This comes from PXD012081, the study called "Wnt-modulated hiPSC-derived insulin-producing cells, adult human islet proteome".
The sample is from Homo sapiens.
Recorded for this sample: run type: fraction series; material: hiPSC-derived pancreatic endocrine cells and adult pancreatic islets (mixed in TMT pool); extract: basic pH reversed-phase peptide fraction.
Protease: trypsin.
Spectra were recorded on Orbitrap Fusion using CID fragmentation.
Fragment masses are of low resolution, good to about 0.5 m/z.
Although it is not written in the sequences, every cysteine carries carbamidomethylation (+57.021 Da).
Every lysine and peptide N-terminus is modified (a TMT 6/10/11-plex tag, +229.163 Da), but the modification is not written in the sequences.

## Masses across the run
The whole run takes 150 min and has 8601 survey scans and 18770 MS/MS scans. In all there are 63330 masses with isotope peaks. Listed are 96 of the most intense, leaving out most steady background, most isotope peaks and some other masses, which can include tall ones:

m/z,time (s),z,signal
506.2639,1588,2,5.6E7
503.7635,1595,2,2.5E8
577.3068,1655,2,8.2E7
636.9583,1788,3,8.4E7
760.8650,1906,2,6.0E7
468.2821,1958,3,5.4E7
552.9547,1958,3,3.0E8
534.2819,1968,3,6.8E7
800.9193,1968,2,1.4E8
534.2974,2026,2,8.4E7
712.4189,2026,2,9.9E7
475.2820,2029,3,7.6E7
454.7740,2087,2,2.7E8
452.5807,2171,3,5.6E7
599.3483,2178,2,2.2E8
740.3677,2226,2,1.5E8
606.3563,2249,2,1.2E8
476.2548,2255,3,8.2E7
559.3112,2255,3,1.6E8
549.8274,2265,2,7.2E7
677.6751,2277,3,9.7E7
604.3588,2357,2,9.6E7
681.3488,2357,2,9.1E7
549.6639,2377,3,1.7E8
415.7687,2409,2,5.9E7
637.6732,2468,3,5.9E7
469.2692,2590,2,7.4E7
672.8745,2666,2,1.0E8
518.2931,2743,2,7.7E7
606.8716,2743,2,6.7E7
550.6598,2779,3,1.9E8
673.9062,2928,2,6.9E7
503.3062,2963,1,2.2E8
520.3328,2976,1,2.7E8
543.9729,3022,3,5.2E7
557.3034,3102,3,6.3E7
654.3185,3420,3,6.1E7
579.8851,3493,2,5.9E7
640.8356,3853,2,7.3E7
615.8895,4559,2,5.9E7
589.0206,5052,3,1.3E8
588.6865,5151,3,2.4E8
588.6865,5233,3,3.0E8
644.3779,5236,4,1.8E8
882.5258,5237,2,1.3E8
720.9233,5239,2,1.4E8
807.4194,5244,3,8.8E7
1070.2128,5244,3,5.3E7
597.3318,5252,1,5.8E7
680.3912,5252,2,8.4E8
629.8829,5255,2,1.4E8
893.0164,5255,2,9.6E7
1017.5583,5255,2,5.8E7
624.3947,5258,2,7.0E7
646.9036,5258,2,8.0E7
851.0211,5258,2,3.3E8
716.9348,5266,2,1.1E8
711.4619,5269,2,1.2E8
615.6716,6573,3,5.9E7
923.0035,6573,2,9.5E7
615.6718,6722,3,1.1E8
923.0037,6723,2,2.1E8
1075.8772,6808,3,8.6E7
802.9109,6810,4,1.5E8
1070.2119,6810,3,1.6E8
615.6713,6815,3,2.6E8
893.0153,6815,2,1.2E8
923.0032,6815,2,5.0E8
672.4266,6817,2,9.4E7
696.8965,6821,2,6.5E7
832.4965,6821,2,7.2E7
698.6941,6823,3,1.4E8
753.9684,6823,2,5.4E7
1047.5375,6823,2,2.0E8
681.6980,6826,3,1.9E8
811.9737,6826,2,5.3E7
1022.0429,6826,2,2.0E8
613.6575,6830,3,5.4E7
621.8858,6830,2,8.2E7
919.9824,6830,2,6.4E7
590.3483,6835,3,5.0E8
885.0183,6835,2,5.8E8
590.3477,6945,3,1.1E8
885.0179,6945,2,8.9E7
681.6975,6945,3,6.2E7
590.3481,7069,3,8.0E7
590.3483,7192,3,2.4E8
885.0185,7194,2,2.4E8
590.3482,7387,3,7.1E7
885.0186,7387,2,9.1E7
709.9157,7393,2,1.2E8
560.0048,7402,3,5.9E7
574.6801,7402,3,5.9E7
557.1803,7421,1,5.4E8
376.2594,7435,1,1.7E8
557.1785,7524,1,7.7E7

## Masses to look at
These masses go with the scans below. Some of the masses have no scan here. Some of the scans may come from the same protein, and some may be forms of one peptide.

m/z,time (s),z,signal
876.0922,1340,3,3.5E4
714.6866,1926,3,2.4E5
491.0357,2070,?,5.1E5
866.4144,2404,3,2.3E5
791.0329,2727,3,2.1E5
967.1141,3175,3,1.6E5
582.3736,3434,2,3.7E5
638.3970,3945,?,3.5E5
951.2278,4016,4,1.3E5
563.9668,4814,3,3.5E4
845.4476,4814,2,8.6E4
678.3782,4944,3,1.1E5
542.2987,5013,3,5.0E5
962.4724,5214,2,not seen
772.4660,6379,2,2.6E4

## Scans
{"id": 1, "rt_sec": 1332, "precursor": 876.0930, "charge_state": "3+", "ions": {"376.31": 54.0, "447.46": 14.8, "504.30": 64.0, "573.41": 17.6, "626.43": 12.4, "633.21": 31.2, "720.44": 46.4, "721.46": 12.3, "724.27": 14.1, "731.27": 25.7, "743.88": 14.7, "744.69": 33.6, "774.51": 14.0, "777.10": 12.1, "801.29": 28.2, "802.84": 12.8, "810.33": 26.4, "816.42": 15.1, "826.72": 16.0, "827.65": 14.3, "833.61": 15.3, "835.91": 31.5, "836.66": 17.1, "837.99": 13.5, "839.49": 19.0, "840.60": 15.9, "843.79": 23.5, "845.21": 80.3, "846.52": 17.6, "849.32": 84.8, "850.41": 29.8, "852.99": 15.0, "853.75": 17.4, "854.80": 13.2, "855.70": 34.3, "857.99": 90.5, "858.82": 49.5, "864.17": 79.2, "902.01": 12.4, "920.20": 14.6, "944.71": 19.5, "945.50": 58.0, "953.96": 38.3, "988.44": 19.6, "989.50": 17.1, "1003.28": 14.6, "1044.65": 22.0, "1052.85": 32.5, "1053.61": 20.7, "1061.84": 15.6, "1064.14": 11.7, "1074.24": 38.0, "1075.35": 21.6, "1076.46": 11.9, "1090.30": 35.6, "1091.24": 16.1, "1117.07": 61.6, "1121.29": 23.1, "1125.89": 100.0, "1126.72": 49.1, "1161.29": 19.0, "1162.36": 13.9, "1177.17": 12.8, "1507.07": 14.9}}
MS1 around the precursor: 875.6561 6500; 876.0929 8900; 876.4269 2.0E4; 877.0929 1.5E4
Suggested sequence: unidentified

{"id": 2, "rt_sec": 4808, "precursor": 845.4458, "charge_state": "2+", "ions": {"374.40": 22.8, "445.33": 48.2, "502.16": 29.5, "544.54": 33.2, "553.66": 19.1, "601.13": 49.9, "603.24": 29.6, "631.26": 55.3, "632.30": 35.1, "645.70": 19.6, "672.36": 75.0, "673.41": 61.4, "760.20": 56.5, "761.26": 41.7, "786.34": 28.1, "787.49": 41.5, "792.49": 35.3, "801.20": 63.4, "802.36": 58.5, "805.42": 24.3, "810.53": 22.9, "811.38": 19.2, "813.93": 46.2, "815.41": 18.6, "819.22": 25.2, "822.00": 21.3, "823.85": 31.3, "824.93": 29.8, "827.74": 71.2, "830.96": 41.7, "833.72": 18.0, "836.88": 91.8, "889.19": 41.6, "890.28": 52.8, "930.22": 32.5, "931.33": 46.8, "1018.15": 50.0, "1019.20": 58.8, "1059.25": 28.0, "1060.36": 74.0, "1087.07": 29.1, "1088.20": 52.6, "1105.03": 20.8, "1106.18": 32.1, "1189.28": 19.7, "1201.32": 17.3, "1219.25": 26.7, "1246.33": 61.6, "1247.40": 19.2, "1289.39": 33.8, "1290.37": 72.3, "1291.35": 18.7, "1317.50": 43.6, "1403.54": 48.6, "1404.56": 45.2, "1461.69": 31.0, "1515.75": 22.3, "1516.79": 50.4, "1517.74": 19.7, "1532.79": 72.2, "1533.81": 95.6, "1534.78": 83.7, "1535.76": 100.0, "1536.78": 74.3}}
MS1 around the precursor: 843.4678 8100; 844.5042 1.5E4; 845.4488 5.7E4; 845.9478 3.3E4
Suggested sequence: GSAGEEEESLAILR - 99%
Protein: Guanine nucleotide exchange factor DBS (MCF2L, O15068)
Ion assignments:
- 672.36: y6
- 801.20: y7
- 930.22: y8
- 1059.25: y9
- 1403.54: y13
- 445.33: b3
- 502.16: b4
- 631.26: b5
- 760.20: b6
- 889.19: b7
- 1018.15: b8
- 1289.39: b11
- 1515.75: b13
- 603.24: a5
- 1404.56: y13 M+1

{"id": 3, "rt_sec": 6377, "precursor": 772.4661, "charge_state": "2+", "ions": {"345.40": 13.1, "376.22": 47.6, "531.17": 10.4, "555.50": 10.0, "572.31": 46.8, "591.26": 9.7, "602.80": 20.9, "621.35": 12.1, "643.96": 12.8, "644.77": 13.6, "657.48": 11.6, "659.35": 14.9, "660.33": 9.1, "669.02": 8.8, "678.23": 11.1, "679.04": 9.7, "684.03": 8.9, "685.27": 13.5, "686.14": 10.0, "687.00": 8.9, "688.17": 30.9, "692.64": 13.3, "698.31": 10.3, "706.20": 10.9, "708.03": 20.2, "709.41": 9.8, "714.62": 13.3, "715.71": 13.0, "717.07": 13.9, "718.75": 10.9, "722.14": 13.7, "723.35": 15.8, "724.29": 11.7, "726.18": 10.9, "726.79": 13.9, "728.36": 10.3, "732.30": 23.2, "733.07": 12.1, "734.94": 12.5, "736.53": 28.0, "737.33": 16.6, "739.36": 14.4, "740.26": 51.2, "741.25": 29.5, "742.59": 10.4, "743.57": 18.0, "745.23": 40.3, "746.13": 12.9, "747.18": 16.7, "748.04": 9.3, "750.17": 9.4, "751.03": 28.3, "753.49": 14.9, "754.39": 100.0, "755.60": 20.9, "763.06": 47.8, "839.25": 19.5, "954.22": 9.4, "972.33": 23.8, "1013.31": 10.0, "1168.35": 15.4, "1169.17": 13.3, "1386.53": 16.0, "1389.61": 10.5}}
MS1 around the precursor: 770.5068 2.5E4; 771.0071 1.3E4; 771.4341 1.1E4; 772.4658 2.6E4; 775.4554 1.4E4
Suggested sequence: DWLQSLPVK - 95%
Protein: Leucine-rich repeat transmembrane protein FLRT3 (FLRT3, Q9NZU0)
Ion assignments:
- 376.22: y1
- 572.31: y3
- 685.27: y4
- 531.17: b2
- 972.33: b6
- 1168.35: b8
- 754.39: b4-18 or y5-18
- 763.06: p-18^2
- 1169.17: b8 M+1

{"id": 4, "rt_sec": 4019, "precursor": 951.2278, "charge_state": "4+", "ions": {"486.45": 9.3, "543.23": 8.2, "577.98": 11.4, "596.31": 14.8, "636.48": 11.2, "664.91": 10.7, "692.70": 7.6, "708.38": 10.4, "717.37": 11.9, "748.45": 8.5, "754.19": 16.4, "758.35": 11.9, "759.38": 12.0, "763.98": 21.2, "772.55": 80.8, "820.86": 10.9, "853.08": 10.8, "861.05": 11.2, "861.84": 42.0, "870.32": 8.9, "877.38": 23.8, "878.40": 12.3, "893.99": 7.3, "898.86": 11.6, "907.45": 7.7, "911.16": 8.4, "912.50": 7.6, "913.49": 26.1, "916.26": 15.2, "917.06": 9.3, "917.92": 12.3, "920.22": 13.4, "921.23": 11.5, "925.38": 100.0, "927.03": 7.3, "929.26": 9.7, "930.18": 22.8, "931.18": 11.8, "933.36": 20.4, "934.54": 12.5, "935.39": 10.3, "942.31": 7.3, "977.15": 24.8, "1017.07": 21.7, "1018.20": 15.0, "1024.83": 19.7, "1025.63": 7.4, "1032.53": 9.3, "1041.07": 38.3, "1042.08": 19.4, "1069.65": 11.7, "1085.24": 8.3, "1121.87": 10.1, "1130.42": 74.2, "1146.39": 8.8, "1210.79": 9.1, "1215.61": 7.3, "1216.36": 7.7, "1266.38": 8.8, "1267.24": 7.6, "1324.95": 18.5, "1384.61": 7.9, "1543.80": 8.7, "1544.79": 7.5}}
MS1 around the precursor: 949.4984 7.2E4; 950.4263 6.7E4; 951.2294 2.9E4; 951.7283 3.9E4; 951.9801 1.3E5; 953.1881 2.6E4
Suggested sequence: RQTNNQNWGSQPIAQQPLQGGDHSGNYGYK - 99%
Protein: Heterogeneous nuclear ribonucleoprotein Q (SYNCRIP, O60506)
Ion assignments:
- 596.31: y3
- 759.38: y4
- 930.18: y6
- 692.70: y11^2
- 861.84: y14^2
- 925.38: y15^2
- 1024.83: y17^2
- 1130.42: y19^2
- 1266.38: y22^2
- 1085.24: b7
- 543.23: b7^2
- 636.48: b8^2
- 664.91: b9^2
- 708.38: b10^2
- 1543.80: b11
- 772.55: b11^2
- 820.86: b12^2
- 877.38: b13^2
- 1041.07: b16^2
- 1146.39: b18^2
- 1324.95: b22^2
- 929.26: b23^3
- 1069.65: b27^3
- 977.15: b15^2 or b25^3
- 931.18: y6 M+1
- 1544.79: b11 M+1

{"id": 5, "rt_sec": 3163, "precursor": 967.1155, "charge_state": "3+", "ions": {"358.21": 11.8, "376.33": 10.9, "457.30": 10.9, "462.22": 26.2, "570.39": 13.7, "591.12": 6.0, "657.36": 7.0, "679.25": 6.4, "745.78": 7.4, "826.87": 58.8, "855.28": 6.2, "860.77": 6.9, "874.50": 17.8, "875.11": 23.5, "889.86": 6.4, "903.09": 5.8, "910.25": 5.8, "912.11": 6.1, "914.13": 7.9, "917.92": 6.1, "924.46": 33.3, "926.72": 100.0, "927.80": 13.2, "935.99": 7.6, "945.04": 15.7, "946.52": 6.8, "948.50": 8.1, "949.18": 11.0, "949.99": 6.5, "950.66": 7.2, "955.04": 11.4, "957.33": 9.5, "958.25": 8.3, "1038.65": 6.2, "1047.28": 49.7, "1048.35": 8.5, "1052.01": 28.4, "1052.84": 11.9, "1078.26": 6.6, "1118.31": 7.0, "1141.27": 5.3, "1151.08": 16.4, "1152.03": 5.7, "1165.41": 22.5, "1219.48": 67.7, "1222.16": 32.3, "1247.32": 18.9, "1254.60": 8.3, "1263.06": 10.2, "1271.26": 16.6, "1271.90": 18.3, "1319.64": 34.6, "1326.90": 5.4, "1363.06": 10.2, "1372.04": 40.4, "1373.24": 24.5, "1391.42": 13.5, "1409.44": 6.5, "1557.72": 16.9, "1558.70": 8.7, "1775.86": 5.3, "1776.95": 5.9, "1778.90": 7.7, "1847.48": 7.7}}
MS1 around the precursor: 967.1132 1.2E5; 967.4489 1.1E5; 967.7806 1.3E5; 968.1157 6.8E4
Suggested sequence: QVISTSSDAESREEVPMCSDAESR - 99%
Protein: Constitutive coactivator of peroxisome proliferator-activated receptor gamma (FAM120B, Q96EK7)
Ion assignments:
- 462.22: y4
- 955.04: y8
- 1052.01: y9
- 1151.08: y10
- 1409.44: y12
- 826.87: y14^2
- 926.72: y16^2
- 1165.41: y21^2
- 1222.16: y22^2
- 1271.90: y23^2
- 358.21: b1
- 457.30: b2
- 570.39: b3
- 657.36: b4
- 1047.28: b8
- 1247.32: b10
- 745.78: b12^2
- 875.11: b14^2
- 924.46: b15^2
- 1038.65: b17^2
- 1219.48: b20^2
- 1319.64: b22^2
- 1363.06: b23^2
- 1391.42: y12-18
- 917.92: y16-18^2
- 1048.35: b8 M+1
- 1052.84: y9 M+1
- 1152.03: y10 M+1

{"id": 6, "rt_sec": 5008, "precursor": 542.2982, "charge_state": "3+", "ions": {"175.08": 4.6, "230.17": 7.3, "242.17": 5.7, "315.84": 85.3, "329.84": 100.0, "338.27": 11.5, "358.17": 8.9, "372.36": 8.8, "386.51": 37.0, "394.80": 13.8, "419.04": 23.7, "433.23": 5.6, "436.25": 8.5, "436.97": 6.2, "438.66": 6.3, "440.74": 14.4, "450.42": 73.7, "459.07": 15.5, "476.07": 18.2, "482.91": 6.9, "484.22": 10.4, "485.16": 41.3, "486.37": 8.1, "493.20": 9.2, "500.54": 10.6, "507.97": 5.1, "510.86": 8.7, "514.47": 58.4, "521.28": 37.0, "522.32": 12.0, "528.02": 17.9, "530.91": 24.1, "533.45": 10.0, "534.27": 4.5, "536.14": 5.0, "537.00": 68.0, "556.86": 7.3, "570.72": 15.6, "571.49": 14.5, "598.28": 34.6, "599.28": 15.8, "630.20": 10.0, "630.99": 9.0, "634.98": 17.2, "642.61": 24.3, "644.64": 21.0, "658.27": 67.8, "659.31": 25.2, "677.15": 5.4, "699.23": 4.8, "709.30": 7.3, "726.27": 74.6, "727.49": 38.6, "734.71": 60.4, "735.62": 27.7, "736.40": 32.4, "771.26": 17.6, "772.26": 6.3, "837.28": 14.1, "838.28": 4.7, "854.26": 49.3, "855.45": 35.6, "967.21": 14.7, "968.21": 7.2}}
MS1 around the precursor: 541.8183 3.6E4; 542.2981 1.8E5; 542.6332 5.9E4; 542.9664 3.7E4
Suggested sequence: QYHLQQLFYR - 99%
Protein: Zinc transporter ZIP6 (SLC39A6, Q13433)
Ion assignments:
- 175.08: y1
- 485.16: y3
- 598.28: y4
- 726.27: y5
- 854.26: y6
- 484.22: y7^2
- 358.17: b1
- 521.28: b2
- 658.27: b3
- 329.84: b3^2
- 771.26: b4
- 450.42: b5^2
- 514.47: b6^2
- 570.72: b7^2
- 644.64: b8^2
- 709.30: y5-17
- 493.20: a2
- 630.20: a3
- 522.32: b2 M+1
- 599.28: y4 M+1
- 659.31: b3 M+1
- 772.26: b4 M+1

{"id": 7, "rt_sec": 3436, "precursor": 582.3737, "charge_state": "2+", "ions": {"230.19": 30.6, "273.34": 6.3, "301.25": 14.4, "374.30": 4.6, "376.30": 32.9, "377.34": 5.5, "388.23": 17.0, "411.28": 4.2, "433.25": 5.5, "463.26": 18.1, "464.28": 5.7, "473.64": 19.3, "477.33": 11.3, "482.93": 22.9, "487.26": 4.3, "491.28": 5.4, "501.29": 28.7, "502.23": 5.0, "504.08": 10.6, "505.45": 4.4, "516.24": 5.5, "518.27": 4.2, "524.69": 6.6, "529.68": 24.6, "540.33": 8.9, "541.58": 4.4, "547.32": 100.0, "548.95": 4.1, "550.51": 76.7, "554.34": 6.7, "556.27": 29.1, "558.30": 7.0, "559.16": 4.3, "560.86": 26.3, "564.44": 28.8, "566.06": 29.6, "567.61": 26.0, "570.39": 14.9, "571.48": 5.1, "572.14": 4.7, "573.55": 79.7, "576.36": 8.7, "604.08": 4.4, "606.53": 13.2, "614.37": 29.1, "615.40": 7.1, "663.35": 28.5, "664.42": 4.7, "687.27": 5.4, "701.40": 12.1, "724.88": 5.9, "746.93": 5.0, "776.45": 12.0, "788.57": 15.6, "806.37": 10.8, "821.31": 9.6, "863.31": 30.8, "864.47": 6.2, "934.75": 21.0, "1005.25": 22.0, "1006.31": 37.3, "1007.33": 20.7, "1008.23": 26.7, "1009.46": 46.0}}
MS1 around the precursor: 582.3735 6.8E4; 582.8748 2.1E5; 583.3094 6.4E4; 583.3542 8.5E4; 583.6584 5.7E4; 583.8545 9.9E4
Suggested sequence: ASLLSSK - 98%
Protein: DnaJ homolog subfamily C member 13 (DNAJC13, O75165)
Ion assignments:
- 376.30: y1
- 463.26: y2
- 663.35: y4
- 776.45: y5
- 301.25: b1
- 388.23: b2
- 501.29: b3
- 614.37: b4
- 701.40: b5
- 788.57: b6
- 573.55: p-18^2
- 377.34: y1 M+1
- 464.28: y2 M+1
- 502.23: b3 M+1
- 615.40: b4 M+1
- 664.42: y4 M+1

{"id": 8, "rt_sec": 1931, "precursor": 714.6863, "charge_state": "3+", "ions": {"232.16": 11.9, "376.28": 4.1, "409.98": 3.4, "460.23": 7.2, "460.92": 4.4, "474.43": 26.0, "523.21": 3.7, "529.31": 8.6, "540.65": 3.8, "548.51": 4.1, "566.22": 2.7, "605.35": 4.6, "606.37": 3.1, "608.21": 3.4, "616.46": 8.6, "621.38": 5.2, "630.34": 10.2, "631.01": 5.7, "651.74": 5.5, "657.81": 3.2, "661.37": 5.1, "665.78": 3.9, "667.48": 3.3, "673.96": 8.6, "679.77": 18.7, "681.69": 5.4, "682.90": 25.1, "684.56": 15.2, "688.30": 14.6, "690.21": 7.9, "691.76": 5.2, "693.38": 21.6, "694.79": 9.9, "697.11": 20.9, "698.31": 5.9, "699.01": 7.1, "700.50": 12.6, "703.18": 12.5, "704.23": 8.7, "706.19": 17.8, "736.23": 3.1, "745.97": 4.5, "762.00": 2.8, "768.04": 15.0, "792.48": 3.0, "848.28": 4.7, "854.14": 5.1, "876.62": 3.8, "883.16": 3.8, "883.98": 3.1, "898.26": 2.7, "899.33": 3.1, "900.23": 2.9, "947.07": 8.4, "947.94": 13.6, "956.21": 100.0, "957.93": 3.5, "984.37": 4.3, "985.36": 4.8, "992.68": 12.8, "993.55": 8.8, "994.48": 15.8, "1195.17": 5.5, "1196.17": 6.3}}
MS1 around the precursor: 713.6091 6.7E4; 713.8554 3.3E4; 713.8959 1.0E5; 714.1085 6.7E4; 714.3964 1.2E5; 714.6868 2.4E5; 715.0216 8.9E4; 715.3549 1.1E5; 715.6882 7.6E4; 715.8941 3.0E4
Suggested sequence: AKCEPSQFQCTN(deam)GR - 99%
Protein: Very low-density lipoprotein receptor (VLDLR, P98155)
Ion assignments:
- 232.16: y2
- 608.21: y5
- 736.23: y6
- 474.43: b4^2
- 768.04: b9^2
- 956.21: b12^2
- 994.48: y8-17
- 947.07: b12-18^2
- 630.34: b7^2 or a2

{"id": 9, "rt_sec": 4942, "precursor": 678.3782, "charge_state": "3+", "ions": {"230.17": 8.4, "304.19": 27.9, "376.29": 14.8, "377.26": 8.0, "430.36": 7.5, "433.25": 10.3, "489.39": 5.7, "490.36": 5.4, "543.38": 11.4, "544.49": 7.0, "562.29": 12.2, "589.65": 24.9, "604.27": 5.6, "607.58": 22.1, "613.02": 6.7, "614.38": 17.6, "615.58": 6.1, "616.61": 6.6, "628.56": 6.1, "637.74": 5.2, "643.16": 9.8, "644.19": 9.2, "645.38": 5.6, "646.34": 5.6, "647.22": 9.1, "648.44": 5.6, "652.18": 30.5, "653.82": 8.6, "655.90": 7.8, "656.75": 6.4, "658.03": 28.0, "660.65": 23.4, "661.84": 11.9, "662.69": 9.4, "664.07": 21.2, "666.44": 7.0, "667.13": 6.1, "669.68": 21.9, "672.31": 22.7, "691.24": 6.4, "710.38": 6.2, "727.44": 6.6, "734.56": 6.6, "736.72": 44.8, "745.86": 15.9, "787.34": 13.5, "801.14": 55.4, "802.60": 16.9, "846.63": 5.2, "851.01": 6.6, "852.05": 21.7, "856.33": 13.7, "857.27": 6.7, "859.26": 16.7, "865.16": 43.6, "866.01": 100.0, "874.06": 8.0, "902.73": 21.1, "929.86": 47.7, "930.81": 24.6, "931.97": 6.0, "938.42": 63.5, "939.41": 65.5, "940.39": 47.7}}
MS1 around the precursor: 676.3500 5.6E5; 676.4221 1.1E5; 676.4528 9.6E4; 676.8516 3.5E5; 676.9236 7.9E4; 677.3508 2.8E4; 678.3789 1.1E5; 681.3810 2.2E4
Suggested sequence: SLLALEKEEEEER - 99%
Protein: Disheveled-associated activator of morphogenesis 1 (DAAM1, Q9Y4D1)
Ion assignments:
- 304.19: y2
- 433.25: y3
- 562.29: y4
- 691.24: y5
- 589.65: y7^2
- 653.82: y8^2
- 710.38: y9^2
- 745.86: y10^2
- 802.60: y11^2
- 859.26: y12^2
- 430.36: b2
- 543.38: b3
- 614.38: b4
- 727.44: b5
- 607.58: b7^2
- 736.72: b9^2
- 801.14: b10^2
- 929.86: b12^2
- 856.33: b6 or b11-18^2
- 615.58: b4 M+1

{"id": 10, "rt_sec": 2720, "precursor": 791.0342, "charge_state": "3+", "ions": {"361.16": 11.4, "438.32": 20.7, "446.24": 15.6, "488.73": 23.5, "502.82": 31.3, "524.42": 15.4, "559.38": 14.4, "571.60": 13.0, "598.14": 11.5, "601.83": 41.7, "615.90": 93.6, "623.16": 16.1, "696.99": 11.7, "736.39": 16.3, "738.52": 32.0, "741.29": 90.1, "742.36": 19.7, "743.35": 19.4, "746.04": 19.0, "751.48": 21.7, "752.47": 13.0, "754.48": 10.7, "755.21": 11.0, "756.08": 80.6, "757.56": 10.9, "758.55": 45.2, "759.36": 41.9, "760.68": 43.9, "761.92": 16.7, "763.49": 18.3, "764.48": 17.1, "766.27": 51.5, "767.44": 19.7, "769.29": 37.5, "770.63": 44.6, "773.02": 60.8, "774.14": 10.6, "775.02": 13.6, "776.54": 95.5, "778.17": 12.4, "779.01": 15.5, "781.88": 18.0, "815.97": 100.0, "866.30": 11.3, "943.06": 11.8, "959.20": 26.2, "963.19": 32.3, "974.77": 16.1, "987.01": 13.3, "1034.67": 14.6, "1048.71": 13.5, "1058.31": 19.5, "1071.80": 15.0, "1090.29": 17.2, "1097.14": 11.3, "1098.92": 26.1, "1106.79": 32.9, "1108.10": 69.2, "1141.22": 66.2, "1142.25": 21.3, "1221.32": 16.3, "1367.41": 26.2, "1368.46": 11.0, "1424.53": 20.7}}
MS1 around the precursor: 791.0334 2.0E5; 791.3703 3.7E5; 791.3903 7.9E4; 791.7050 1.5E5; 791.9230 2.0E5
Suggested sequence: SELCREPEPTSDTCGFTR - 99%
Protein: Pappalysin-2 (PAPPA2, Q9BXP8)
Ion assignments:
- 741.29: y6
- 943.06: y8
- 1141.22: y10
- 571.60: y10^2
- 1367.41: y12
- 963.19: y16^2
- 446.24: b2
- 559.38: b3
- 438.32: b5^2
- 502.82: b6^2
- 615.90: b8^2
- 758.55: b11^2
- 815.97: b12^2
- 866.30: b13^2
- 974.77: b15^2
- 1048.71: b16^2
- 1098.92: b17^2
- 623.16: y5-17
- 742.36: y6 M+1
- 1142.25: y10 M+1
- 1368.46: y12 M+1

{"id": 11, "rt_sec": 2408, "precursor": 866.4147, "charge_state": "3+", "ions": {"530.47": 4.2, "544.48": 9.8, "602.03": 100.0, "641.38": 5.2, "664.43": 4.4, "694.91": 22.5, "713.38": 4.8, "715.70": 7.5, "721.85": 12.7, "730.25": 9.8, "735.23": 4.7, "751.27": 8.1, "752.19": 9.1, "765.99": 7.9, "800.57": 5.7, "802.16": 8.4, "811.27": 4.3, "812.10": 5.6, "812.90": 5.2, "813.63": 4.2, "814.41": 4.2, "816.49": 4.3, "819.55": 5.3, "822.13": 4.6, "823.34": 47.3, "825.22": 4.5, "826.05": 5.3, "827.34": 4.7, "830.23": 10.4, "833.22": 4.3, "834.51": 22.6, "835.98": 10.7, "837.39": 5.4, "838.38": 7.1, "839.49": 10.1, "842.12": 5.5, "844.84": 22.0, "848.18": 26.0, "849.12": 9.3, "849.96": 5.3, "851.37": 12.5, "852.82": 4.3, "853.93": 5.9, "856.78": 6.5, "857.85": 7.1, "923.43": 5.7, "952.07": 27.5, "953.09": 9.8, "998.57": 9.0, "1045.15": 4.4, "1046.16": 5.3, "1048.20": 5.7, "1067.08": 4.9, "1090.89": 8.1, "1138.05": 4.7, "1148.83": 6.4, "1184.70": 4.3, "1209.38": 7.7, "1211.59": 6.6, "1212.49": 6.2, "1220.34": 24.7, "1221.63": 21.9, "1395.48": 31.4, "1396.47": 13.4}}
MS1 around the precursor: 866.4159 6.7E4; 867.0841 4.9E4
Suggested sequence: AGNEKEDGEAADTVGCCSLR - 99%
Protein: DNA topoisomerase I, mitochondrial (TOP1MT, Q969P6)
Ion assignments:
- 752.19: y6
- 851.37: y7
- 1209.38: y11
- 1395.48: y13
- 1148.83: y19^2
- 544.48: b6^2
- 602.03: b7^2
- 694.91: b9^2
- 730.25: b10^2
- 765.99: b11^2
- 823.34: b12^2
- 923.43: b14^2
- 952.07: b15^2
- 735.23: y6-17
- 833.22: y7-18
- 721.85: b10-17^2 or b10-18^2
- 1396.47: y13 M+1

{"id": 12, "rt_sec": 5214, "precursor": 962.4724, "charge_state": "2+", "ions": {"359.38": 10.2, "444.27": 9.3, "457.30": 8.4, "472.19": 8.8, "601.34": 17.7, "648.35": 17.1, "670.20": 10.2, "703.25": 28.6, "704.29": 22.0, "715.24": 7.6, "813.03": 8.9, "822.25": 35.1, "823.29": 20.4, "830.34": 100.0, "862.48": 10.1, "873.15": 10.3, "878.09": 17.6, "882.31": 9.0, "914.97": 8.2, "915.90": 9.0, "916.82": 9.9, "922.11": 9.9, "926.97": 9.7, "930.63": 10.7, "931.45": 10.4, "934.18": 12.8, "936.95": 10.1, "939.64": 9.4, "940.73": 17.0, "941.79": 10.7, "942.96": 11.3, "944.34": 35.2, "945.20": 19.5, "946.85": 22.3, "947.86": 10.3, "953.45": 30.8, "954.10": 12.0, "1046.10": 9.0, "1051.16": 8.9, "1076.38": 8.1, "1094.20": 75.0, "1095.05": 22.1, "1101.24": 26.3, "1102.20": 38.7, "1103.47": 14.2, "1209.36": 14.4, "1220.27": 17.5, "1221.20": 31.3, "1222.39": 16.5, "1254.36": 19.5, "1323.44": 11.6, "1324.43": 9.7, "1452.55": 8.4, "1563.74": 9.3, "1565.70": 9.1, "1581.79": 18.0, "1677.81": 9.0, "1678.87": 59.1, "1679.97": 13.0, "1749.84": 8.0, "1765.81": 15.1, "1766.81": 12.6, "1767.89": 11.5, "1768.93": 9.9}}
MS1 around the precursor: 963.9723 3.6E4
Suggested sequence: ELENYTDCPELVGR - 99%
Protein: Guanine nucleotide exchange factor DBS (MCF2L, O15068)
Ion assignments:
- 670.20: y6
- 830.34: y7
- 1046.10: y9
- 1209.36: y10
- 1323.44: y11
- 1452.55: y12
- 1565.70: y13
- 472.19: b2
- 601.34: b3
- 715.24: b4
- 878.09: b5
- 1094.20: b7
- 1254.36: b8
- 1749.84: b13
- 1076.38: b7-18
- 444.27: y4 or a2
- 953.45: p-18^2
- 954.10: p-17^2
- 1095.05: b7 M+1
- 1324.43: y11 M+1

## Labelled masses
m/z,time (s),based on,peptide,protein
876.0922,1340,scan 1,unknown,-
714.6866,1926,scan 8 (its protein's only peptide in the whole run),AKCEPSQFQCTN(deam)GR,VLDLR (rests on one peptide)
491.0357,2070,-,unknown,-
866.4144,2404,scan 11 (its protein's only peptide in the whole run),AGNEKEDGEAADTVGCCSLR,TOP1MT (rests on one peptide)
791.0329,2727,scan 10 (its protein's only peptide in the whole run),SELCREPEPTSDTCGFTR,PAPPA2 (rests on one peptide)
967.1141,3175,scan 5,QVISTSSDAESREEVPMCSDAESR,FAM120B
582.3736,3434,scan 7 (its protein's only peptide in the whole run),ASLLSSK,DNAJC13 (rests on one peptide)
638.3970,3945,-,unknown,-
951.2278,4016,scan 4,RQTNNQNWGSQPIAQQPLQGGDHSGNYGYK,SYNCRIP
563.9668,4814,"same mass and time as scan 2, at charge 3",GSAGEEEESLAILR,MCF2L
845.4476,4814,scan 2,GSAGEEEESLAILR,MCF2L
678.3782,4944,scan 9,SLLALEKEEEEER,DAAM1
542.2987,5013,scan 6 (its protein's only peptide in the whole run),QYHLQQLFYR,SLC39A6 (rests on one peptide)
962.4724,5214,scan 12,ELENYTDCPELVGR,MCF2L
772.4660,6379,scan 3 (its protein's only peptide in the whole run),DWLQSLPVK,FLRT3 (rests on one peptide)

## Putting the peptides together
- Scans 2 and 12: 2 peptides of Guanine nucleotide exchange factor DBS (MCF2L, O15068). These scans cover residues 619-632 and 699-712 of its 1137 residues.